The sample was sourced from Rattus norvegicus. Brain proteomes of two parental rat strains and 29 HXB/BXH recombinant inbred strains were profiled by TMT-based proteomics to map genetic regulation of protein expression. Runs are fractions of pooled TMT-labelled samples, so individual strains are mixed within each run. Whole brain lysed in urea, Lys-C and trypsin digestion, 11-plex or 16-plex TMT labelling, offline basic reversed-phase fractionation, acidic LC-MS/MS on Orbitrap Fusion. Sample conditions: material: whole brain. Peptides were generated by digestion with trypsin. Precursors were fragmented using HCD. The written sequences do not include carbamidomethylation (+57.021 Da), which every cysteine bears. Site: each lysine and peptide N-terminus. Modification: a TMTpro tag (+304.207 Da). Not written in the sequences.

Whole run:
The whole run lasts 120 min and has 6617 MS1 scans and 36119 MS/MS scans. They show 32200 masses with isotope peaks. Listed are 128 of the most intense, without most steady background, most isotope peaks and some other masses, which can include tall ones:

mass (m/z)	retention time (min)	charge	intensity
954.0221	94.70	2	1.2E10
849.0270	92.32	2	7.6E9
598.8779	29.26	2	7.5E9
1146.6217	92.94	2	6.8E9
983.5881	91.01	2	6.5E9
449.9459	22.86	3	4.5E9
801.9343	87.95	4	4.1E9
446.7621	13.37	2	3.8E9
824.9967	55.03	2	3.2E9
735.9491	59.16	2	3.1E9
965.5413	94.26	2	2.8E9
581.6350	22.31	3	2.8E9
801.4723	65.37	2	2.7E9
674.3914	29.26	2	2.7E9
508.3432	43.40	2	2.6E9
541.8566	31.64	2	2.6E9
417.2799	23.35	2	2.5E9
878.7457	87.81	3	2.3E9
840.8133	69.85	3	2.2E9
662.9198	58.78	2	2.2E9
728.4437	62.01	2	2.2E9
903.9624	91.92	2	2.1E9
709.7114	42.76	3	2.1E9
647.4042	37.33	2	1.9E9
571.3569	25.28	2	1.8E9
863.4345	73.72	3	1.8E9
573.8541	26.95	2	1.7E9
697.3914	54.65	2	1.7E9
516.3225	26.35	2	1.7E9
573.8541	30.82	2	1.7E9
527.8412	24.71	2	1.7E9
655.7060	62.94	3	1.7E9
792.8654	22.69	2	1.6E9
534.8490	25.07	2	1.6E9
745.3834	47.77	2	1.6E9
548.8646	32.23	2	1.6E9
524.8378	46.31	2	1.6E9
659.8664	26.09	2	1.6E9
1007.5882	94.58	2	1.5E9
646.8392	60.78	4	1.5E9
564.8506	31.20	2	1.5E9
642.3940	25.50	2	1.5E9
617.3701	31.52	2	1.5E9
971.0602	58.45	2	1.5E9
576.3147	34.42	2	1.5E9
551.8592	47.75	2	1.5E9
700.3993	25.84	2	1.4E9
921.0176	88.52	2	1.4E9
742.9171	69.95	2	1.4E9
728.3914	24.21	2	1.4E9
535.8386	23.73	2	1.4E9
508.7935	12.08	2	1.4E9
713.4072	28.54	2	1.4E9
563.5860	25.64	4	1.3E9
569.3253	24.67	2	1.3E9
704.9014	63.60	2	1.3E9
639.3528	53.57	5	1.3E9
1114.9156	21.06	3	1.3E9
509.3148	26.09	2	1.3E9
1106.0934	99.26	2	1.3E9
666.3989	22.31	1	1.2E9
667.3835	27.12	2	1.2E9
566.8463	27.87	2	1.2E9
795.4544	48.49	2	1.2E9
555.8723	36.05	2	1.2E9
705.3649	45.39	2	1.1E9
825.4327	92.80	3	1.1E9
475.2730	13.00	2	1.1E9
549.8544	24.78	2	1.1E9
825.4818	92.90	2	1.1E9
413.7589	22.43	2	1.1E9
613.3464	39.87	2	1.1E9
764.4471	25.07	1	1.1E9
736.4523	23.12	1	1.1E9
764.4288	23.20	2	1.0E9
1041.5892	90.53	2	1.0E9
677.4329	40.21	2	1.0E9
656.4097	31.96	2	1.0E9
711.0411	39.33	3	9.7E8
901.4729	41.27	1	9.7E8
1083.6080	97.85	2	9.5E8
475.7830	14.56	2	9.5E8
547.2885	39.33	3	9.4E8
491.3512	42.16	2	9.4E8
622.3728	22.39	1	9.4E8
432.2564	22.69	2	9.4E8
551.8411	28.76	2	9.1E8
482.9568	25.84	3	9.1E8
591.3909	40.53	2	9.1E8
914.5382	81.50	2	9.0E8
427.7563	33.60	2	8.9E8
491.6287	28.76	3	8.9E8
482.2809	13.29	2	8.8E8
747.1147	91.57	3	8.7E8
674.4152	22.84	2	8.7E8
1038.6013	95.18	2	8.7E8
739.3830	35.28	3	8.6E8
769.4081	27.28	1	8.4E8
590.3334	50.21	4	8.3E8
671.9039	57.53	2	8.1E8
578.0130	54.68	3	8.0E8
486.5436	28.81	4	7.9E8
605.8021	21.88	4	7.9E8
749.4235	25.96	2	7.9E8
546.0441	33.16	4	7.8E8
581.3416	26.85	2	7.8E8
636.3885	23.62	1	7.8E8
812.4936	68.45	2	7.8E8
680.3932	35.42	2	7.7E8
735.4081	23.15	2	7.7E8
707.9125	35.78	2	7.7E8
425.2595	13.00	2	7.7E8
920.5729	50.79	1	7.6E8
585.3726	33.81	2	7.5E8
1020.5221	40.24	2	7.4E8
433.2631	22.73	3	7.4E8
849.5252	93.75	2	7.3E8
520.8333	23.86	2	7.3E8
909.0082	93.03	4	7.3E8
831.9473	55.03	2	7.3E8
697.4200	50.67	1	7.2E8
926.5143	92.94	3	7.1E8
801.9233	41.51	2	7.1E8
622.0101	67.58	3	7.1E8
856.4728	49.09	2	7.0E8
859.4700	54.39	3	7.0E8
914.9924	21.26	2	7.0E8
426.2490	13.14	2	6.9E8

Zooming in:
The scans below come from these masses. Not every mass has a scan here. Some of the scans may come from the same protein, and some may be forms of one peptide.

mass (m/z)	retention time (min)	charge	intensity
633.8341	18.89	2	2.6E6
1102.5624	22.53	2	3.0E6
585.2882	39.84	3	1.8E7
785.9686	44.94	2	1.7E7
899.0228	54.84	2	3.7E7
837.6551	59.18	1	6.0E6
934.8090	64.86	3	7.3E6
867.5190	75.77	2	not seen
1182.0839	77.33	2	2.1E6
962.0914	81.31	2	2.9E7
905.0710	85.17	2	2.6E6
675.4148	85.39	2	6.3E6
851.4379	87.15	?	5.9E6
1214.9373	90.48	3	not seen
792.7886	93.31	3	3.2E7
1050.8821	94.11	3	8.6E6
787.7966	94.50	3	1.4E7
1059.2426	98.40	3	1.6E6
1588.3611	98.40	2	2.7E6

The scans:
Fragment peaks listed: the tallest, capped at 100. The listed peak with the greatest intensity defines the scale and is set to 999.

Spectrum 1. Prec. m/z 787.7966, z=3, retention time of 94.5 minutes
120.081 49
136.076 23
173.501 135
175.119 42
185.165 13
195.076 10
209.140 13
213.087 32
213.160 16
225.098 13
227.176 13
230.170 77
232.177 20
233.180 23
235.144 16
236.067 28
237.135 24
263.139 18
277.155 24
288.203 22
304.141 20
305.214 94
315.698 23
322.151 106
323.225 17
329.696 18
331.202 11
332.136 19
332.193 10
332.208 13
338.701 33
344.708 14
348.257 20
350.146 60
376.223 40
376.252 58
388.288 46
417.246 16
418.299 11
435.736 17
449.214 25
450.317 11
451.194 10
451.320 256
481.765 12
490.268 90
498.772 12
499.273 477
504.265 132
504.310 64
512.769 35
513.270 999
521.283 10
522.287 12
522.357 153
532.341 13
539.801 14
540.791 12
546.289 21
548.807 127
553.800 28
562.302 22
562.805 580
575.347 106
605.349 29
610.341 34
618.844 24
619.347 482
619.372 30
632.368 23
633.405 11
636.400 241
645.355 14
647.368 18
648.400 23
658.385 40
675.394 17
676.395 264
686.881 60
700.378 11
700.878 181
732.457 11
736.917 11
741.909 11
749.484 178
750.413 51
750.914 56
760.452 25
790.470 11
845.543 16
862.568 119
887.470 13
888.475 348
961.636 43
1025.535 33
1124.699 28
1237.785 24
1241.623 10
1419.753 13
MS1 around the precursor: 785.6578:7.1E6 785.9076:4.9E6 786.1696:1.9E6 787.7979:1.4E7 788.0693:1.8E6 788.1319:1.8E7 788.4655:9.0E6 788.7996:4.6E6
Annotation: [(136.076, "Imm-Y"), (185.165, "internal VL-CO"), (209.140, "internal HV-CO"), (213.087, "internal PD"), (213.160, "internal VL"), (227.176, "internal LL"), (235.144, "internal YV-CO"), (237.135, "internal HV"), (263.139, "internal YV"), (277.155, "internal LY"), (305.214, "tag ion"), (348.257, "a1"), (350.146, "internal PDH"), (376.223, "internal VLY"), (376.252, "b1"), (449.214, "internal PDHV"), (451.194, "internal TPDH"), (451.320, "y1"), (504.265, "b7-H2O++"), (504.310, "b2"), (513.270, "b7++"), (522.357, "y2"), (553.800, "b8-H2O++"), (562.302, "internal PDHVL"), (562.805, "b8++"), (575.347, "b3"), (610.341, "b9-H2O++"), (619.347, "b9++"), (619.372, "y3-NH3"), (636.400, "y3"), (648.400, "a4"), (658.385, "b4-H2O"), (676.395, "b4"), (700.878, "b10++"), (732.457, "y4-NH3"), (749.484, "y4"), (750.413, "b11++"), (750.914, "b11++ M+1"), (845.543, "y5-NH3"), (862.568, "y5"), (888.475, "b6"), (961.636, "y6"), (1025.535, "b7"), (1124.699, "y7"), (1237.785, "y8")]
Peptide matches:
- AQATPDHVLYVLLNAK (confidence 99%)
Source protein: Disco-interacting protein 2 homolog B (Dip2b, A0ABK0M0J6)

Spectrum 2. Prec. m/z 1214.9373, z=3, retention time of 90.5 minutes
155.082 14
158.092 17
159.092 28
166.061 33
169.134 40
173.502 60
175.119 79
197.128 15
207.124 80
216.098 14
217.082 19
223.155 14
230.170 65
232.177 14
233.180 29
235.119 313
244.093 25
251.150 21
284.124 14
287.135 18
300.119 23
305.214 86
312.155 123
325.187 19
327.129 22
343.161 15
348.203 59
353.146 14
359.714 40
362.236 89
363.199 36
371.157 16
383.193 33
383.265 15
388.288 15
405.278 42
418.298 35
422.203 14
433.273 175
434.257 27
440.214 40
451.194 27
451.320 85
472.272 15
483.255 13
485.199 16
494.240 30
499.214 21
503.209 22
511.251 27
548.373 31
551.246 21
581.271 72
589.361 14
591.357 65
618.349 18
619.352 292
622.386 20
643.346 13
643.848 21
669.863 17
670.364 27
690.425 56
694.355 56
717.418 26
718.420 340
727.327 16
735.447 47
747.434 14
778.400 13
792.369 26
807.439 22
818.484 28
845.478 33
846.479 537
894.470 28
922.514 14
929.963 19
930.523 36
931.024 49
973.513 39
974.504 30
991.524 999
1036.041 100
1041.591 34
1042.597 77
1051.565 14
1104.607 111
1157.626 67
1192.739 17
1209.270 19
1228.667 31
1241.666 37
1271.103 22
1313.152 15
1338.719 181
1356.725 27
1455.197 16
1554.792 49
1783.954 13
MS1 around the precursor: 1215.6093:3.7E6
Annotation: [(158.092, "y1-NH3"), (159.092, "Imm-W"), (169.134, "internal PV-CO"), (175.119, "y1"), (197.128, "internal PV"), (207.124, "internal PH-CO"), (216.098, "internal TN"), (217.082, "internal SE"), (223.155, "internal HI-CO"), (235.119, "internal PH"), (244.093, "internal DAG"), (251.150, "internal HI"), (287.135, "internal TNA"), (305.214, "tag ion"), (312.155, "internal PVD"), (325.187, "internal VQP"), (343.161, "internal VDAG"), (348.203, "internal PHI"), (362.236, "b1"), (363.199, "y3"), (383.193, "internal PVDA"), (405.278, "a2"), (433.273, "b2"), (440.214, "internal QPVD"), (451.194, "internal SEPH"), (494.240, "y4"), (511.251, "internal PVDAGA"), (581.271, "y5"), (591.357, "a3"), (619.352, "b3"), (669.863, "y12++"), (670.364, "y12++ M+1"), (690.425, "a4"), (694.355, "y6"), (718.420, "b4"), (807.439, "y7"), (818.484, "a5"), (846.479, "b5"), (894.470, "y8"), (973.513, "y9-H2O"), (974.504, "y9-NH3"), (991.524, "y9"), (1042.597, "b7"), (1104.607, "y10"), (1157.626, "b8"), (1209.270, "parent-NH3+++"), (1228.667, "b9"), (1241.666, "y11"), (1338.719, "y12"), (1356.725, "b11"), (1554.792, "y14")]
Peptide matches:
- GAWVQPVDAGASETNATESEPHIPSLLSMSTR (confidence 99%)
Source protein: Family with sequence similarity 120 member C (Fam120c, A0A8I6A052)

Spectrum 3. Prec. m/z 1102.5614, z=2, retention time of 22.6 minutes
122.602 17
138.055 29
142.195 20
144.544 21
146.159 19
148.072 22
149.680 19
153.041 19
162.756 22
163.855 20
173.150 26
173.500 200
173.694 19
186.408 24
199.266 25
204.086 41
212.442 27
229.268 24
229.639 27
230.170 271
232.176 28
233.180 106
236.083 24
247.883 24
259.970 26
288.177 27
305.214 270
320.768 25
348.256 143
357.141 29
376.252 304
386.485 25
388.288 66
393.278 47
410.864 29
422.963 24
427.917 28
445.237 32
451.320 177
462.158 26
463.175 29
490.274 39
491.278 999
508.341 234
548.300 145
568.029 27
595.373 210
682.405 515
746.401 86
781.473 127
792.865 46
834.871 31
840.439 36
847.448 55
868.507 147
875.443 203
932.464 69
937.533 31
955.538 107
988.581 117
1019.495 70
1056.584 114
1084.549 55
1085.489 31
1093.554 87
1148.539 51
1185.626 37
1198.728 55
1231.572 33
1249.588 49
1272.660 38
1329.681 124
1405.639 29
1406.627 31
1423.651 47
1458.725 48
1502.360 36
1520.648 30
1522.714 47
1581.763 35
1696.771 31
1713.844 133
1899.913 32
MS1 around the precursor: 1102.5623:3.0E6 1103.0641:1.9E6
Annotation: [(305.214, "tag ion"), (348.256, "a1"), (376.252, "b1"), (451.320, "y1"), (491.278, "b2"), (508.341, "y2"), (548.300, "b3"), (595.373, "y3"), (682.405, "y4"), (746.401, "b5"), (781.473, "y5"), (847.448, "a6"), (868.507, "y6"), (875.443, "b6"), (932.464, "b7"), (937.533, "y7-H2O"), (955.538, "y7"), (1019.495, "b8"), (1056.584, "y8"), (1093.554, "parent-H2O++"), (1148.539, "b9"), (1185.626, "y9"), (1231.572, "b10-H2O"), (1249.588, "b10"), (1272.660, "y10"), (1329.681, "y11"), (1405.639, "b12-H2O"), (1423.651, "b12"), (1458.725, "y12"), (1522.714, "b13"), (1696.771, "b15"), (1713.844, "y15")]
Peptide matches:
- ADGPTEGSETSSVSSGK (confidence 99%)
Source protein: Nuclear protein MDM1 (Mdm1, Q5PQN4)

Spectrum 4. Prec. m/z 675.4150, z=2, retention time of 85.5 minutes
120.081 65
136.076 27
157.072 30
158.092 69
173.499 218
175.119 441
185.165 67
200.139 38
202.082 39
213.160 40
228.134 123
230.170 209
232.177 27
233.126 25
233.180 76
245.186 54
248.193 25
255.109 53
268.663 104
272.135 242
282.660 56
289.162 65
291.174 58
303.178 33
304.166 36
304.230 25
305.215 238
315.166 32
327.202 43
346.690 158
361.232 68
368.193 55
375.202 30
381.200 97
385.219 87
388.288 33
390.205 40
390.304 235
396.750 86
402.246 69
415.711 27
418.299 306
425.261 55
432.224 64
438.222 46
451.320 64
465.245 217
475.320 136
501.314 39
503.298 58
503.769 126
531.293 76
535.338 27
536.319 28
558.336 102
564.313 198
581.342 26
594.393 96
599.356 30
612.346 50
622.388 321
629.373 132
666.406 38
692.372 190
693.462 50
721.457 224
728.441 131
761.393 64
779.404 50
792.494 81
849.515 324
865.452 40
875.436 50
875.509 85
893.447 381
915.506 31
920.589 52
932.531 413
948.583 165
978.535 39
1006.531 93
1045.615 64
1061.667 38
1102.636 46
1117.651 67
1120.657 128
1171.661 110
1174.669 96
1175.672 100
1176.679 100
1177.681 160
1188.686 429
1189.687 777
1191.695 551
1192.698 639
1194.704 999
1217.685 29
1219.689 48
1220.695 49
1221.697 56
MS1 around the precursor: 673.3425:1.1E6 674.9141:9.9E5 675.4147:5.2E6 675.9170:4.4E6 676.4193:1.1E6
Annotation: [(120.081, "Imm-F"), (158.092, "y1-NH3"), (175.119, "y1"), (228.134, "internal VAG"), (272.135, "y2-NH3"), (289.162, "y2"), (304.166, "internal GFV"), (305.215, "tag ion"), (327.202, "internal VIN"), (375.202, "internal GFVA"), (385.219, "y3-NH3"), (390.304, "a1"), (402.246, "y3"), (418.299, "b1"), (475.320, "b2"), (501.314, "y4"), (558.336, "y5"), (594.393, "a3"), (612.346, "y6-NH3"), (622.388, "b3"), (629.373, "y6"), (666.406, "parent-H2O++"), (693.462, "a4"), (721.457, "b4"), (728.441, "y7"), (792.494, "b5"), (849.515, "b6"), (875.509, "y8"), (915.506, "y9-NH3"), (920.589, "a7"), (932.531, "y9"), (948.583, "b7"), (1061.667, "b8")]
Peptide matches:
- LGFVAGVINR (confidence 99%)
Source protein: V-type proton ATPase 116 kDa subunit a 1 (Atp6v0a1, P25286)

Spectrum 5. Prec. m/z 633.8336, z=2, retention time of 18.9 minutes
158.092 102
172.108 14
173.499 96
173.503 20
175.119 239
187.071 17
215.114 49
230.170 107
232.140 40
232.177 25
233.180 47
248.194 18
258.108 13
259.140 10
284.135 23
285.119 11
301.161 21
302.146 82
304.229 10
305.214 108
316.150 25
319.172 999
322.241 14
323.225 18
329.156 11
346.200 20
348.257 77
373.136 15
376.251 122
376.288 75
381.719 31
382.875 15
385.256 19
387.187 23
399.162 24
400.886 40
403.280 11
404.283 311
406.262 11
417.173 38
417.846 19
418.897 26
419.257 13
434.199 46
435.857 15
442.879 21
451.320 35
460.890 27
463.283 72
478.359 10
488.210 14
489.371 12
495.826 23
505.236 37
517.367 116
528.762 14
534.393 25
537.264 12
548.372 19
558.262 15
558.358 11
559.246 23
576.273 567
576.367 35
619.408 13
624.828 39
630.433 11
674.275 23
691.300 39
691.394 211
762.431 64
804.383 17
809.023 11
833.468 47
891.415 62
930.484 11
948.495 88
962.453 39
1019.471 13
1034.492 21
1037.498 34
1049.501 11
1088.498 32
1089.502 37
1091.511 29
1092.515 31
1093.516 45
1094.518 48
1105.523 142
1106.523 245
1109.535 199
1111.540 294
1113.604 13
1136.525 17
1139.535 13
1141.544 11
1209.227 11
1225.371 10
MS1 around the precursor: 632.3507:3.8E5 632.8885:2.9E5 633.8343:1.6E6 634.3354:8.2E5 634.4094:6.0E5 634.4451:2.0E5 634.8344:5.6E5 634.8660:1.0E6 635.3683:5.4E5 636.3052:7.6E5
Annotation: [(158.092, "y1-NH3"), (175.119, "y1"), (187.071, "internal DA"), (215.114, "y2-NH3"), (232.140, "y2"), (258.108, "internal DAA"), (301.161, "y3-H2O"), (302.146, "y3-NH3"), (305.214, "tag ion"), (316.150, "internal SLD"), (319.172, "y3"), (348.257, "a1"), (373.136, "internal DAAD"), (376.251, "b1"), (387.187, "internal SLDA"), (417.173, "y4-NH3"), (434.199, "y4"), (463.283, "b2"), (488.210, "y5-NH3"), (505.236, "y5"), (548.372, "a3"), (558.262, "y6-H2O"), (558.358, "b3-H2O"), (559.246, "y6-NH3"), (576.273, "y6"), (576.367, "b3"), (624.828, "parent-H2O++"), (674.275, "y7-NH3"), (691.300, "y7"), (691.394, "b4"), (762.431, "b5"), (804.383, "y8"), (833.468, "b6"), (891.415, "y9"), (930.484, "b7-H2O"), (948.495, "b7")]
Peptide matches:
- ASLDAADSGR (confidence 99%)
Source protein: Rap guanine nucleotide exchange factor 2 (Rapgef2, F1M386)

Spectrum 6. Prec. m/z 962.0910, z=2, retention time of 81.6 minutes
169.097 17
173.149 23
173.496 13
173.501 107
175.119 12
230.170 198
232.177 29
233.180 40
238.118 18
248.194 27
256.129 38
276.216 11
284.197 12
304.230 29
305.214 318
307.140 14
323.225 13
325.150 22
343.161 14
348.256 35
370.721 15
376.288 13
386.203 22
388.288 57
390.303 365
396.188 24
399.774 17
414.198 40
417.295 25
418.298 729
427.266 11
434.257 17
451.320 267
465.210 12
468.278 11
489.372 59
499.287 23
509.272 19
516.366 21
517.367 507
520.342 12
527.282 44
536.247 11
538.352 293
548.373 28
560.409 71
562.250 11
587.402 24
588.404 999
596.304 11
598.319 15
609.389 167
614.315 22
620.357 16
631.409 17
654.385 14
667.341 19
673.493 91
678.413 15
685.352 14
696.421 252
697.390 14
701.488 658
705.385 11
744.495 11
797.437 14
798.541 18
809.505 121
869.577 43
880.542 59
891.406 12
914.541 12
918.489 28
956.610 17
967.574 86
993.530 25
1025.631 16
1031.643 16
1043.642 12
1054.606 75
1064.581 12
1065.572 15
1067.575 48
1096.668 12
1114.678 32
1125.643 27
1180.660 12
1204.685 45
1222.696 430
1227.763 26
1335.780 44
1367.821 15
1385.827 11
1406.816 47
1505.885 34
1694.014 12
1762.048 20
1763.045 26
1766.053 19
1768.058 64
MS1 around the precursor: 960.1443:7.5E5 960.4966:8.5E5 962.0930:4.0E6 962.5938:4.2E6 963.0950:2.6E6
Annotation: [(169.097, "internal PA"), (238.118, "internal PAS-H2O"), (256.129, "internal PAS"), (284.197, "internal VAL"), (305.214, "tag ion"), (343.161, "internal PASS"), (390.303, "a1"), (414.198, "internal PASSA"), (418.298, "b1"), (451.320, "y1"), (489.372, "a2"), (517.367, "b2"), (520.342, "y2-H2O"), (527.282, "internal PASSAL"), (538.352, "y2"), (560.409, "a3"), (588.404, "b3"), (609.389, "y3"), (673.493, "a4"), (678.413, "y4-H2O"), (696.421, "y4"), (701.488, "b4"), (798.541, "b5"), (809.505, "y5"), (869.577, "b6"), (880.542, "y6"), (956.610, "b7"), (967.574, "y7"), (1025.631, "b8-H2O"), (1043.642, "b8"), (1054.606, "y8"), (1096.668, "b9-H2O"), (1114.678, "b9"), (1125.643, "y9"), (1204.685, "y10-H2O"), (1222.696, "y10"), (1227.763, "b10"), (1335.780, "y11"), (1367.821, "b12-H2O"), (1385.827, "b12"), (1406.816, "y12"), (1505.885, "y13")]
Peptide matches:
- IVALPASSALSASK (confidence 99%)
Source protein: Metabotropic glycine receptor (Gpr158, D4A6L0)

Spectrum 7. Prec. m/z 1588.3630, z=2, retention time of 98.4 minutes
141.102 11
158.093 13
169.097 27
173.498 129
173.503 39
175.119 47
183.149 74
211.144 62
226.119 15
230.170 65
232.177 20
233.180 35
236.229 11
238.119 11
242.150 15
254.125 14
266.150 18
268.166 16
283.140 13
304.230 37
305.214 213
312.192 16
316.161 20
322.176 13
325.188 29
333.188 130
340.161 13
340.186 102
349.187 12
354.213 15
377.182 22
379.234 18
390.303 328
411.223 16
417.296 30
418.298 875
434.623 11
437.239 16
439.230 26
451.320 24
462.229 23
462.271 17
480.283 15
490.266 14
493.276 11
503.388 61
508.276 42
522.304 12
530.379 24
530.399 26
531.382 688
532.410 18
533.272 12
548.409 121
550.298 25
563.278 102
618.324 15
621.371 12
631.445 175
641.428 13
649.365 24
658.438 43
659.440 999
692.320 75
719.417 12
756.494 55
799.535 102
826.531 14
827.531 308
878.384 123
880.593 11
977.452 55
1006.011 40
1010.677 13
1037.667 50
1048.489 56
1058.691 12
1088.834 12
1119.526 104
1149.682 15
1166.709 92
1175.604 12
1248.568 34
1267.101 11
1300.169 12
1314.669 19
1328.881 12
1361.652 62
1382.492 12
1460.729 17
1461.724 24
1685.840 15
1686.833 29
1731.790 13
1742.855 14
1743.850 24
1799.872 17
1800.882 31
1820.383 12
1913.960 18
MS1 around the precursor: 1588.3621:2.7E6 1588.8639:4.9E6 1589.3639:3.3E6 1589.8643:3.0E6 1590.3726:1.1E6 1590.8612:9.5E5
Annotation: [(141.102, "internal PA-CO"), (158.093, "y1-NH3"), (169.097, "internal PA"), (175.119, "y1"), (183.149, "internal PL-CO"), (211.144, "internal PL"), (226.119, "internal QP"), (242.150, "internal LQ"), (266.150, "internal PAP"), (268.166, "internal PLG"), (283.140, "internal GPGA"), (305.214, "tag ion"), (316.161, "y3-NH3"), (322.176, "internal PLE-H2O"), (325.188, "internal PLGG"), (333.188, "y3"), (340.186, "internal PLE"), (379.234, "internal PAPL"), (390.303, "a1"), (411.223, "internal APLE"), (418.298, "b1"), (437.239, "internal PLEP"), (462.229, "y4"), (503.388, "a2"), (508.276, "internal PAPLE"), (531.382, "b2"), (563.278, "y5"), (631.445, "a3"), (641.428, "b3-H2O"), (659.440, "b3"), (692.320, "y6"), (756.494, "b4"), (799.535, "a5"), (827.531, "b5"), (878.384, "y8"), (977.452, "y9"), (1037.667, "b7"), (1048.489, "y10"), (1119.526, "y11"), (1149.682, "b8-NH3"), (1166.709, "b8"), (1248.568, "y12"), (1314.669, "y27-NH3++"), (1361.652, "y13"), (1460.729, "y14"), (1461.724, "y14 M+1"), (1685.840, "y17"), (1686.833, "y17 M+1"), (1742.855, "y18"), (1743.850, "y18 M+1"), (1799.872, "y19"), (1800.882, "y19 M+1")]
Peptide matches:
- LLQPAPLEPLGGPGAVLEAAVGEETEGTR (confidence 99%)
Source protein: Sorting nexin-4 (Snx4, A0A8I6AAD8)

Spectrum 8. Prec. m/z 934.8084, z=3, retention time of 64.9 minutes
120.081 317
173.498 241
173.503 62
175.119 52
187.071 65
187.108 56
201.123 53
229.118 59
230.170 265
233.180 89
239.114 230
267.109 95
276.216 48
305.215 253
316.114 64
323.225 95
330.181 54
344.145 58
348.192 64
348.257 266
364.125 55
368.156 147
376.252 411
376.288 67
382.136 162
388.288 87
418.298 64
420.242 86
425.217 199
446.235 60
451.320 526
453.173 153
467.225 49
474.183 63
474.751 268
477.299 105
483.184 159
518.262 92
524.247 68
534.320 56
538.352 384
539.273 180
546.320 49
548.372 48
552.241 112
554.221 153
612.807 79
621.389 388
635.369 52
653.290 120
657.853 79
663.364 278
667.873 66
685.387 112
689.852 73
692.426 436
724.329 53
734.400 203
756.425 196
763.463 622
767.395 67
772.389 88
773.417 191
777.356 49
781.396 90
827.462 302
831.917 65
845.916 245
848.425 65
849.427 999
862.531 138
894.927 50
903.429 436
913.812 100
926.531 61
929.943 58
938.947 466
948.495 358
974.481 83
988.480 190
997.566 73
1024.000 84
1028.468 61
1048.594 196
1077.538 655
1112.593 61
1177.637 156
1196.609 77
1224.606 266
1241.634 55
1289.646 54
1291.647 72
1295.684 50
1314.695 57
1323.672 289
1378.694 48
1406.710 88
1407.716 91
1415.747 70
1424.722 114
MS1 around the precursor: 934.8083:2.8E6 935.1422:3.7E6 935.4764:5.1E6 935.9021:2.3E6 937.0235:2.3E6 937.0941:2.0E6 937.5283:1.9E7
Annotation: [(120.081, "Imm-F"), (187.071, "internal GE"), (201.123, "internal VT"), (229.118, "internal VE"), (239.114, "internal TH"), (267.109, "internal HE"), (305.215, "tag ion"), (316.114, "internal EAD"), (330.181, "internal FVT-H2O"), (344.145, "internal DVE"), (348.192, "internal FVT"), (348.257, "a1"), (364.125, "internal HED-H2O"), (368.156, "internal THE"), (376.252, "b1"), (382.136, "internal HED"), (451.320, "y1"), (453.173, "internal HEDA"), (467.225, "internal VTHE"), (477.299, "b2"), (483.184, "internal THED"), (534.320, "b3"), (538.352, "y2"), (612.807, "y9-NH3++"), (621.389, "y3-CH4SO"), (635.369, "a4"), (657.853, "y10-CH4SO++"), (663.364, "b4"), (685.387, "y3"), (689.852, "y10++"), (692.426, "y4-CH4SO"), (734.400, "b5"), (756.425, "y4"), (763.463, "y5-CH4SO"), (772.389, "b12-H2O++"), (781.396, "b12++"), (827.462, "y5"), (845.916, "b13++"), (849.427, "b6"), (862.531, "y6-CH4SO"), (903.429, "b14++"), (926.531, "y6"), (929.943, "b15-H2O++"), (938.947, "b15++"), (948.495, "b7"), (988.480, "b16++"), (997.566, "y7"), (1024.000, "b17++"), (1048.594, "y8-CH4SO"), (1077.538, "b8"), (1112.593, "y8"), (1177.637, "y9-CH4SO"), (1196.609, "a9"), (1224.606, "b9"), (1241.634, "y9"), (1295.684, "a10"), (1314.695, "y10-CH4SO"), (1323.672, "b10"), (1378.694, "y10"), (1406.710, "b11-H2O"), (1407.716, "b11-H2O M+1"), (1415.747, "y11-CH4SO"), (1424.722, "b11")]
Peptide matches:
- ATGEADVEFVTHEDAVAAM(ox)SK (confidence 99%)
Source protein: Heterogeneous nuclear ribonucleoprotein H3 (Hnrnph3, D4ABK7)

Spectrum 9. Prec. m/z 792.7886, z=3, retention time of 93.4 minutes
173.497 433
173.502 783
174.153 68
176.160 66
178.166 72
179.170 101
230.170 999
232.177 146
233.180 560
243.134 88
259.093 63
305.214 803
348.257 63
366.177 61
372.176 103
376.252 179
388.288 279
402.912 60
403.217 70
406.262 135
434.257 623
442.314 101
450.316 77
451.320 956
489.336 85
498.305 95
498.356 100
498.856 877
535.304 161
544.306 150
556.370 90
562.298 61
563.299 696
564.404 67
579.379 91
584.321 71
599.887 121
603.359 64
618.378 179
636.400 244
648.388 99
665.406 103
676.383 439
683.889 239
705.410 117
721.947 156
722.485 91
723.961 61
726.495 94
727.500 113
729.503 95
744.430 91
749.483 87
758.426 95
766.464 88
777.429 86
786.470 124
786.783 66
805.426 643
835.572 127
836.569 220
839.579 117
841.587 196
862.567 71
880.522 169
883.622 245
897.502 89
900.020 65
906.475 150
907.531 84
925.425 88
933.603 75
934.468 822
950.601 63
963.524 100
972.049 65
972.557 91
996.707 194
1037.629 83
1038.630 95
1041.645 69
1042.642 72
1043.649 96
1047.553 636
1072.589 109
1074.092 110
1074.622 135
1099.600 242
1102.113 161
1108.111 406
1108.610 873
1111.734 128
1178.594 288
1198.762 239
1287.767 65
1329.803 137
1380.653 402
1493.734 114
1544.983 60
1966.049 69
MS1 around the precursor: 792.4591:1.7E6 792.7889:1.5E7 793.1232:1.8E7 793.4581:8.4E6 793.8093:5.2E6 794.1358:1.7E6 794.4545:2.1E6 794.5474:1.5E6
Annotation: [(243.134, "internal EL"), (259.093, "internal EE"), (305.214, "tag ion"), (372.176, "internal ELE"), (406.262, "a1"), (434.257, "b1"), (442.314, "y2++"), (451.320, "y1"), (498.856, "y3++"), (535.304, "a2"), (556.370, "y4++"), (563.299, "b2"), (599.887, "y5++"), (648.388, "a3"), (665.406, "y6++"), (676.383, "b3"), (721.947, "y7++"), (777.429, "a4"), (786.470, "y8++"), (786.783, "parent-H2O+++"), (805.426, "b4"), (883.622, "y2"), (906.475, "a5"), (907.531, "y10++"), (934.468, "b5"), (963.524, "b11++"), (972.049, "y11++"), (972.557, "y11++ M+1"), (996.707, "y3"), (1047.553, "b6"), (1111.734, "y4"), (1178.594, "b7"), (1198.762, "y5"), (1329.803, "y6"), (1380.653, "b9"), (1493.734, "b10")]
Peptide matches:
- EELEELMSDIKK (confidence 99%)
Source protein: Syntaxin-1A (Stx1a, P32851)

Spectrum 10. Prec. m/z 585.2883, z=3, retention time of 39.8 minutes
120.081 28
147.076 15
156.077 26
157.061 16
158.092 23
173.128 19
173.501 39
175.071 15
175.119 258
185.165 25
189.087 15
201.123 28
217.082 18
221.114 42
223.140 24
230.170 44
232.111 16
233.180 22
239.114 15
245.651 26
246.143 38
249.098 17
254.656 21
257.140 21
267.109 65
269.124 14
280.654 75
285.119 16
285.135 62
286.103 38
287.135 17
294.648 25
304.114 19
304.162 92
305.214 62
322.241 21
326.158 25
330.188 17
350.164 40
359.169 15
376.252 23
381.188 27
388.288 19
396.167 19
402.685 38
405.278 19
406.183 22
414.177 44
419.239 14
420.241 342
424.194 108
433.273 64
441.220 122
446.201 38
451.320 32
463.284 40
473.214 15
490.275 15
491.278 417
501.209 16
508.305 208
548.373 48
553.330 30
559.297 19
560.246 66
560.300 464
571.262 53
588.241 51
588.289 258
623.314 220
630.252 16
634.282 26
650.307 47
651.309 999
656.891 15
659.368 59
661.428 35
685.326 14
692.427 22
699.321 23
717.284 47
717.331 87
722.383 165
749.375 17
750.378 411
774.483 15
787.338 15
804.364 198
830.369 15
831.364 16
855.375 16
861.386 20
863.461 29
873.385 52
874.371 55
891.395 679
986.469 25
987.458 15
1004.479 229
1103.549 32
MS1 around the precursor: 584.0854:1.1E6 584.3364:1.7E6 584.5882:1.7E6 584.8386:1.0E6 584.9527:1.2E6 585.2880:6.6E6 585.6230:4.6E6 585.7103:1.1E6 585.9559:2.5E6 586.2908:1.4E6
Annotation: [(120.081, "Imm-F"), (147.076, "internal SS-CO"), (157.061, "internal SS-H2O"), (158.092, "y1-NH3"), (173.128, "internal IS-CO"), (175.071, "internal SS"), (175.119, "y1"), (189.087, "internal SE-CO"), (201.123, "internal IS"), (217.082, "internal SE"), (221.114, "y3++"), (239.114, "internal HE-CO"), (249.098, "internal HE-H2O"), (257.140, "internal FH-CO"), (267.109, "internal HE"), (285.135, "internal FH"), (286.103, "internal SSE-H2O"), (287.135, "y2-NH3"), (294.648, "y4++"), (304.114, "internal SSE"), (304.162, "y2"), (305.214, "tag ion"), (350.164, "y5-H2O++"), (359.169, "y5++"), (396.167, "internal EFH-H2O"), (402.685, "y6++"), (414.177, "internal EFH"), (420.241, "b1"), (424.194, "y3-NH3"), (441.220, "y3"), (446.201, "y7++"), (463.284, "a2"), (491.278, "b2"), (501.209, "internal SEFH"), (571.262, "y4-NH3"), (588.289, "y4"), (623.314, "a3"), (651.309, "b3"), (699.321, "y5-H2O"), (717.331, "y5"), (722.383, "a4"), (750.378, "b4"), (787.338, "y6-NH3"), (804.364, "y6"), (863.461, "b5"), (873.385, "y7-H2O"), (874.371, "y7-NH3"), (891.395, "y7"), (986.469, "y8-H2O"), (987.458, "y8-NH3"), (1004.479, "y8"), (1103.549, "y9")]
Peptide matches:
- DACVISSEFHER (confidence 99%)
Source protein: Transmembrane 9 superfamily member 2 (Tm9sf2, Q66HG5)

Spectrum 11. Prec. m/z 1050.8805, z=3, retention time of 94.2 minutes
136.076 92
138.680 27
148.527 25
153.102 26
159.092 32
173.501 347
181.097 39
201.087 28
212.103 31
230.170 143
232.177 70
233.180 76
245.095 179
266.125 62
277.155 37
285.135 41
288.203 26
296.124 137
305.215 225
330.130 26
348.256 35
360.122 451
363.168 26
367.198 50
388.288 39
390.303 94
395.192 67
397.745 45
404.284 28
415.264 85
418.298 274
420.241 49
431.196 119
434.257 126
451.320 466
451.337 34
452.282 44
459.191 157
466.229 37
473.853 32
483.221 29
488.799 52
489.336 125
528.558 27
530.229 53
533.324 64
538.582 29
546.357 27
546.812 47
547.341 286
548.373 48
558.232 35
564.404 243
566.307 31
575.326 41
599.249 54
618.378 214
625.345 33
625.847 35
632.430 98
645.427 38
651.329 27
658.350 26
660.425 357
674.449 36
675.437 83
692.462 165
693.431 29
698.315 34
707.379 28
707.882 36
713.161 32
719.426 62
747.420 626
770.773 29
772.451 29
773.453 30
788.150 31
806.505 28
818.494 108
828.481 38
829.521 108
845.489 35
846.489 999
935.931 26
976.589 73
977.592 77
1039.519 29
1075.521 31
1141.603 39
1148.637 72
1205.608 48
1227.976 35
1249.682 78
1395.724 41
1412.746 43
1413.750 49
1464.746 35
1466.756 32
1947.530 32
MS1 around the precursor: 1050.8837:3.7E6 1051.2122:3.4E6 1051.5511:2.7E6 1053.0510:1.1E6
Annotation: [(136.076, "Imm-Y"), (201.087, "internal AE"), (245.095, "internal PM(ox)"), (266.125, "internal HQ"), (277.155, "internal YL"), (285.135, "internal FH"), (305.215, "tag ion"), (330.130, "internal AEE"), (360.122, "internal PM(ox)D"), (390.303, "a1"), (415.264, "y4++"), (418.298, "b1"), (451.320, "y1"), (459.191, "internal VPM(ox)D"), (488.799, "y5++"), (489.336, "b2"), (530.229, "internal PM(ox)DVA"), (564.404, "y2"), (566.307, "y7-NH3++"), (618.378, "b3"), (625.345, "y8++"), (625.847, "y8++ M+1"), (674.449, "y3-H2O"), (675.437, "y3-NH3"), (692.462, "y3"), (719.426, "a4"), (747.420, "b4"), (818.494, "a5"), (828.481, "b5-H2O"), (829.521, "y4"), (846.489, "b5"), (976.589, "y5"), (977.592, "y5 M+1"), (1141.603, "b8-CH4SO"), (1148.637, "y7"), (1205.608, "b8"), (1249.682, "y8"), (1395.724, "y9-NH3"), (1412.746, "y9"), (1413.750, "y9 M+1")]
Peptide matches:
- LAEEVPM(ox)DVASYLYTGDFHQLK (confidence 99%)
Source protein: Metabotropic glycine receptor (Gpr158, D4A6L0)

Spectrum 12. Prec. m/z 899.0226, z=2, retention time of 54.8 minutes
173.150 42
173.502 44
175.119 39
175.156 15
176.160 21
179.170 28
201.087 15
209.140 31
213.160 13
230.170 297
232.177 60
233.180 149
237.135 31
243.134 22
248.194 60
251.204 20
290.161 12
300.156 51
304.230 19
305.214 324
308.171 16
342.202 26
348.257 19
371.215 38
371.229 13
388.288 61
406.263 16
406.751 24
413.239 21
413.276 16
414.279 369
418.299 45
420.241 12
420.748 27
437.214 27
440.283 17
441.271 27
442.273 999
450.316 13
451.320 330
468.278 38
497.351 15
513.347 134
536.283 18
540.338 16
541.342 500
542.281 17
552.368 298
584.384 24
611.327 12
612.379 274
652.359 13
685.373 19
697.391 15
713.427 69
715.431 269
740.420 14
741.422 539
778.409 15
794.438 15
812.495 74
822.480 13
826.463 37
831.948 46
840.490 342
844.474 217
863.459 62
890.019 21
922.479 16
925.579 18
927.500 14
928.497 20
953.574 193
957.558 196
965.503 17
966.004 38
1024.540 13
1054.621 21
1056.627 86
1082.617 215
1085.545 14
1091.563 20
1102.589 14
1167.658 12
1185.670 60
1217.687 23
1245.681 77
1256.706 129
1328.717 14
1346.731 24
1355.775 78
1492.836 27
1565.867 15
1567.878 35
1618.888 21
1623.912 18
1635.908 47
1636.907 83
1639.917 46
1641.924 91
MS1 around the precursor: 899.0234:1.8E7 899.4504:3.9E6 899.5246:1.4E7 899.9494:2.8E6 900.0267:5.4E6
Annotation: [(201.087, "internal AE"), (213.160, "internal VL"), (243.134, "internal LE"), (300.156, "internal VAE"), (305.214, "tag ion"), (342.202, "internal EVL"), (413.239, "internal AEVL"), (414.279, "a1"), (420.748, "b5++"), (442.273, "b1"), (451.320, "y1"), (513.347, "a2"), (541.342, "b2"), (552.368, "y2"), (584.384, "a3"), (612.379, "b3"), (713.427, "a4"), (715.431, "y3"), (741.422, "b4"), (812.495, "a5"), (822.480, "b5-H2O"), (826.463, "y4-H2O"), (840.490, "b5"), (844.474, "y4"), (890.019, "parent-H2O++"), (925.579, "a6"), (953.574, "b6"), (957.558, "y5"), (1054.621, "a7"), (1056.627, "y6"), (1082.617, "b7"), (1167.658, "y7-H2O"), (1185.670, "y7"), (1217.687, "a8"), (1245.681, "b8"), (1256.706, "y8"), (1328.717, "b9-H2O"), (1346.731, "b9"), (1355.775, "y9")]
Peptide matches:
- HVAEVLEYTK (confidence 99%)
Source protein: Eukaryotic translation initiation factor 2 subunit 1 (Eif2s1, P68101)

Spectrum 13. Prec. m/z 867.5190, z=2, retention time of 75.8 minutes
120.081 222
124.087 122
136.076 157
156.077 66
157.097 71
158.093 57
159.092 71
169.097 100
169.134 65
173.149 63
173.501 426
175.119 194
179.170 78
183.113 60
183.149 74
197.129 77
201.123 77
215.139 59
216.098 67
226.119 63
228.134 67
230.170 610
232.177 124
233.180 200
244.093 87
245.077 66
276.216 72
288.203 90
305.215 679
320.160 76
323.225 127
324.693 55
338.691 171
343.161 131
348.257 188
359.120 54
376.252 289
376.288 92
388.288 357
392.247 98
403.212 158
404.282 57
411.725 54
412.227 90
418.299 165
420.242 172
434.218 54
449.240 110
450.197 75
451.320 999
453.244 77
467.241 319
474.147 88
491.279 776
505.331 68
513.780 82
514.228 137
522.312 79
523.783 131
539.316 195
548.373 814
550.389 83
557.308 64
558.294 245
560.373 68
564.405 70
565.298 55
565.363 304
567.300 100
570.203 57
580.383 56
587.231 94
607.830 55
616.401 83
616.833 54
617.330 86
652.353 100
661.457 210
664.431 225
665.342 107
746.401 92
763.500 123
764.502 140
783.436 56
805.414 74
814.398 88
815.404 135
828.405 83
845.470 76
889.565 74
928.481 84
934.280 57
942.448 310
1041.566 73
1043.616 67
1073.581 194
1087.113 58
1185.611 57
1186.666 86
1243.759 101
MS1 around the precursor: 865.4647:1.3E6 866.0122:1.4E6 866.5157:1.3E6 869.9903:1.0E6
Annotation: [(305.215, "tag ion"), (348.257, "a1"), (376.252, "b1"), (451.320, "y1"), (491.279, "b2"), (548.373, "y2"), (661.457, "y3"), (746.401, "b5"), (845.470, "b6"), (889.565, "y5"), (1073.581, "b8"), (1186.666, "b9"), (1243.759, "y9")]
Peptide matches:
- ADPTGVLDLPK (confidence 99%)
Source protein: RCG51568 (E2f4, A6IYN6)

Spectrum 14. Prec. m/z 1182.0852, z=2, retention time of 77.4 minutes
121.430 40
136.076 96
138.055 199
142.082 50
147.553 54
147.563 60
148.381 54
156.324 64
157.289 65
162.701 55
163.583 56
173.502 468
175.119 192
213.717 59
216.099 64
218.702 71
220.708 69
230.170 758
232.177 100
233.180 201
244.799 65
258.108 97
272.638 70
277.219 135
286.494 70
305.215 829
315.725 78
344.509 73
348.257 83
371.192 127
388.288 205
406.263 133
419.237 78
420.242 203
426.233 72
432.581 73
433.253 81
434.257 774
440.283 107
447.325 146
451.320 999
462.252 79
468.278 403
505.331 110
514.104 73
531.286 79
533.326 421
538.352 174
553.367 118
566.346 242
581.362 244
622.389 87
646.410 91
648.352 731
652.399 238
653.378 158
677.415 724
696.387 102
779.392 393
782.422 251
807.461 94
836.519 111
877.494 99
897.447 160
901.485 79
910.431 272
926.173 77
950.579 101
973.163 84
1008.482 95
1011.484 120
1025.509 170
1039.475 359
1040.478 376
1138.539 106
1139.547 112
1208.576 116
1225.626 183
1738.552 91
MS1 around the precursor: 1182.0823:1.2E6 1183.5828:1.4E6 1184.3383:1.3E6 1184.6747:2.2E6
Annotation: [(305.215, "tag ion"), (406.263, "a1"), (434.257, "b1"), (451.320, "y1"), (505.331, "a2"), (533.326, "b2"), (566.346, "y2"), (648.352, "b3"), (653.378, "y3"), (779.392, "b4"), (782.422, "y4"), (897.447, "y5"), (910.431, "b5"), (1008.482, "y6-NH3"), (1011.484, "a6"), (1025.509, "y6"), (1039.475, "b6"), (1040.478, "b6 M+1"), (1138.539, "b7"), (1139.547, "b7 M+1"), (1225.626, "y8")]
Peptide matches:
- EVDMMEVSLQDESDK (confidence 99%)
Source protein: Ankyrin 3 (Ank3, A0ABK0M8U1)

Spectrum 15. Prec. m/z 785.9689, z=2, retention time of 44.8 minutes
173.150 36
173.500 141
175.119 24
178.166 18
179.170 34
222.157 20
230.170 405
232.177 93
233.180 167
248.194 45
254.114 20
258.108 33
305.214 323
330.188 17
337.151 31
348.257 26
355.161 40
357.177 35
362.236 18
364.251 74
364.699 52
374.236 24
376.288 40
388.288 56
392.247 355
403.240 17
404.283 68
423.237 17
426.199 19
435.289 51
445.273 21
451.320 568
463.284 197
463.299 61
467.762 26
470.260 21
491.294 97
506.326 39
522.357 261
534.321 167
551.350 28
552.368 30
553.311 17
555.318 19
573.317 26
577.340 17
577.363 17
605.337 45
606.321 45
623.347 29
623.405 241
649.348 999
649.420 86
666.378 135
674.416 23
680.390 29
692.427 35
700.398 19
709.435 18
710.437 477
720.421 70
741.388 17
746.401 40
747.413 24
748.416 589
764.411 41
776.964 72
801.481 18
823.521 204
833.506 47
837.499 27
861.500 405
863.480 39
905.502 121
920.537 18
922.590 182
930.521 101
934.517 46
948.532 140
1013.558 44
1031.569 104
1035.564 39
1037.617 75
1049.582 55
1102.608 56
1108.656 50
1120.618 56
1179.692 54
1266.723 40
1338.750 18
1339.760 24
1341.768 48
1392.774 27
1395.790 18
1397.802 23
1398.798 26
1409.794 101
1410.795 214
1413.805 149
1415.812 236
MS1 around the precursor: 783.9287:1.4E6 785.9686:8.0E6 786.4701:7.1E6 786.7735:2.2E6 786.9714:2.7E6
Annotation: [(258.108, "internal AAD"), (305.214, "tag ion"), (357.177, "internal AADV"), (364.251, "a1"), (392.247, "b1"), (435.289, "a2"), (445.273, "b2-H2O"), (451.320, "y1"), (463.284, "b2"), (506.326, "a3"), (522.357, "y2"), (534.321, "b3"), (623.405, "y3"), (649.348, "b4"), (692.427, "y4-H2O"), (710.437, "y4"), (720.421, "a5"), (748.416, "b5"), (776.964, "parent-H2O++"), (823.521, "y5"), (833.506, "a6"), (861.500, "b6"), (920.537, "a7"), (922.590, "y6"), (930.521, "b7-H2O"), (948.532, "b7"), (1031.569, "b8-H2O"), (1037.617, "y7"), (1049.582, "b8"), (1102.608, "b9-H2O"), (1108.656, "y8"), (1120.618, "b9"), (1179.692, "y9")]
Peptide matches:
- SAADVISTAK (confidence 99%)
Source protein: Ankyrin 3 (Ank3, A0ABK0M8U1)

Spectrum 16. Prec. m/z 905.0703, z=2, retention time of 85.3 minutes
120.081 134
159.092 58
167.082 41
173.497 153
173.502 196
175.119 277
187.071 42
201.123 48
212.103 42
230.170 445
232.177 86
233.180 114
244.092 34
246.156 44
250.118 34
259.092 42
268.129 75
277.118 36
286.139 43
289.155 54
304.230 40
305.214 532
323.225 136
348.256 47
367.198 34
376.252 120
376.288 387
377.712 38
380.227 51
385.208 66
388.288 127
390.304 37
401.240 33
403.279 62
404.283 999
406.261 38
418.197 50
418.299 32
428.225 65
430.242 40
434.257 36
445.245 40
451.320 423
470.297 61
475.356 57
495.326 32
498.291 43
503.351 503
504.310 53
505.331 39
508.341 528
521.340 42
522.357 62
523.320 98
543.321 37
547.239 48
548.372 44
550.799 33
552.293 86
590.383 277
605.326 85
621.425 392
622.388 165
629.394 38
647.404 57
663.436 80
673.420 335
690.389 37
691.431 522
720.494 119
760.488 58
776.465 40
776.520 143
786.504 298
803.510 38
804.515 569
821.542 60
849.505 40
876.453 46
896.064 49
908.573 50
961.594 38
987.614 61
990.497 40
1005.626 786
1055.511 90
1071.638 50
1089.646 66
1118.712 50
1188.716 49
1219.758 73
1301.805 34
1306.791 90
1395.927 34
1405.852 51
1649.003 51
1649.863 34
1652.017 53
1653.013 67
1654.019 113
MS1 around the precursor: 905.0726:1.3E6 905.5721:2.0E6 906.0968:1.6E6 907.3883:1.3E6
Annotation: [(201.123, "internal TV"), (268.129, "internal PST-H2O"), (286.139, "internal PST"), (305.214, "tag ion"), (376.288, "a1"), (385.208, "internal PSTV"), (401.240, "internal VSTL"), (404.283, "b1"), (451.320, "y1"), (475.356, "a2"), (498.291, "internal PSTVL"), (503.351, "b2"), (508.341, "y2"), (590.383, "b3"), (621.425, "y3"), (663.436, "a4"), (673.420, "b4-H2O"), (691.431, "b4"), (720.494, "y4"), (776.520, "a5"), (786.504, "b5-H2O"), (804.515, "b5"), (821.542, "y5"), (896.064, "parent-H2O++"), (908.573, "y6"), (987.614, "y7-H2O"), (1005.626, "y7"), (1071.638, "b8-H2O"), (1089.646, "b8"), (1118.712, "y8"), (1188.716, "b9"), (1219.758, "y9"), (1301.805, "b10"), (1306.791, "y10"), (1405.852, "y11")]
Peptide matches:
- VVSTLPSTVLGK (confidence 99%)
Source protein: Glucocorticoid modulatory element-binding protein 2 (Gmeb2, O88873)

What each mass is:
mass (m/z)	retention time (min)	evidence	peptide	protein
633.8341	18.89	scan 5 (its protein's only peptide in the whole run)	ASLDAADSGR	Rapgef2 (rests on one peptide)
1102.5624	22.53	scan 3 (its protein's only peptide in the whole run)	ADGPTEGSETSSVSSGK	Mdm1 (rests on one peptide)
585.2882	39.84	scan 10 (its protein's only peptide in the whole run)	DACVISSEFHER	Tm9sf2 (rests on one peptide)
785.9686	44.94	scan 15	SAADVISTAK	Ank3
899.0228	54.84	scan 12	HVAEVLEYTK	Eif2s1
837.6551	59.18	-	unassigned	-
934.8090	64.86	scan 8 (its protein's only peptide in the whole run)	ATGEADVEFVTHEDAVAAM(ox)SK	Hnrnph3 (rests on one peptide)
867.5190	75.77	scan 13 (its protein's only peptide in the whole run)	ADPTGVLDLPK	E2f4 (rests on one peptide)
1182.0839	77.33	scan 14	EVDMMEVSLQDESDK	Ank3
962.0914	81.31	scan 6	IVALPASSALSASK	Gpr158
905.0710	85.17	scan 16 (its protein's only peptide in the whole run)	VVSTLPSTVLGK	Gmeb2 (rests on one peptide)
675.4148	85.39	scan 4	LGFVAGVINR	Atp6v0a1
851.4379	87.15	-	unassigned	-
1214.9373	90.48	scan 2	GAWVQPVDAGASETNATESEPHIPSLLSMSTR	Fam120c
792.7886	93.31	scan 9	EELEELMSDIKK	Stx1a
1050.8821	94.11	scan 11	LAEEVPM(ox)DVASYLYTGDFHQLK	Gpr158
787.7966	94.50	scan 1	AQATPDHVLYVLLNAK	Dip2b
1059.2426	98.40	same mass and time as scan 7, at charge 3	LLQPAPLEPLGGPGAVLEAAVGEETEGTR	Snx4
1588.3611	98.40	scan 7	LLQPAPLEPLGGPGAVLEAAVGEETEGTR	Snx4

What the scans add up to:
- Scans 6 and 11: 2 peptides of Metabotropic glycine receptor (Gpr158, D4A6L0). These scans cover residues 74-95 and 1183-1196 of its 1202 residues.
- Scans 14 and 15: 2 peptides of Ankyrin 3 (Ank3, A0ABK0M8U1). These scans cover residues 1645-1654 and 3218-3232 of its 4292 residues.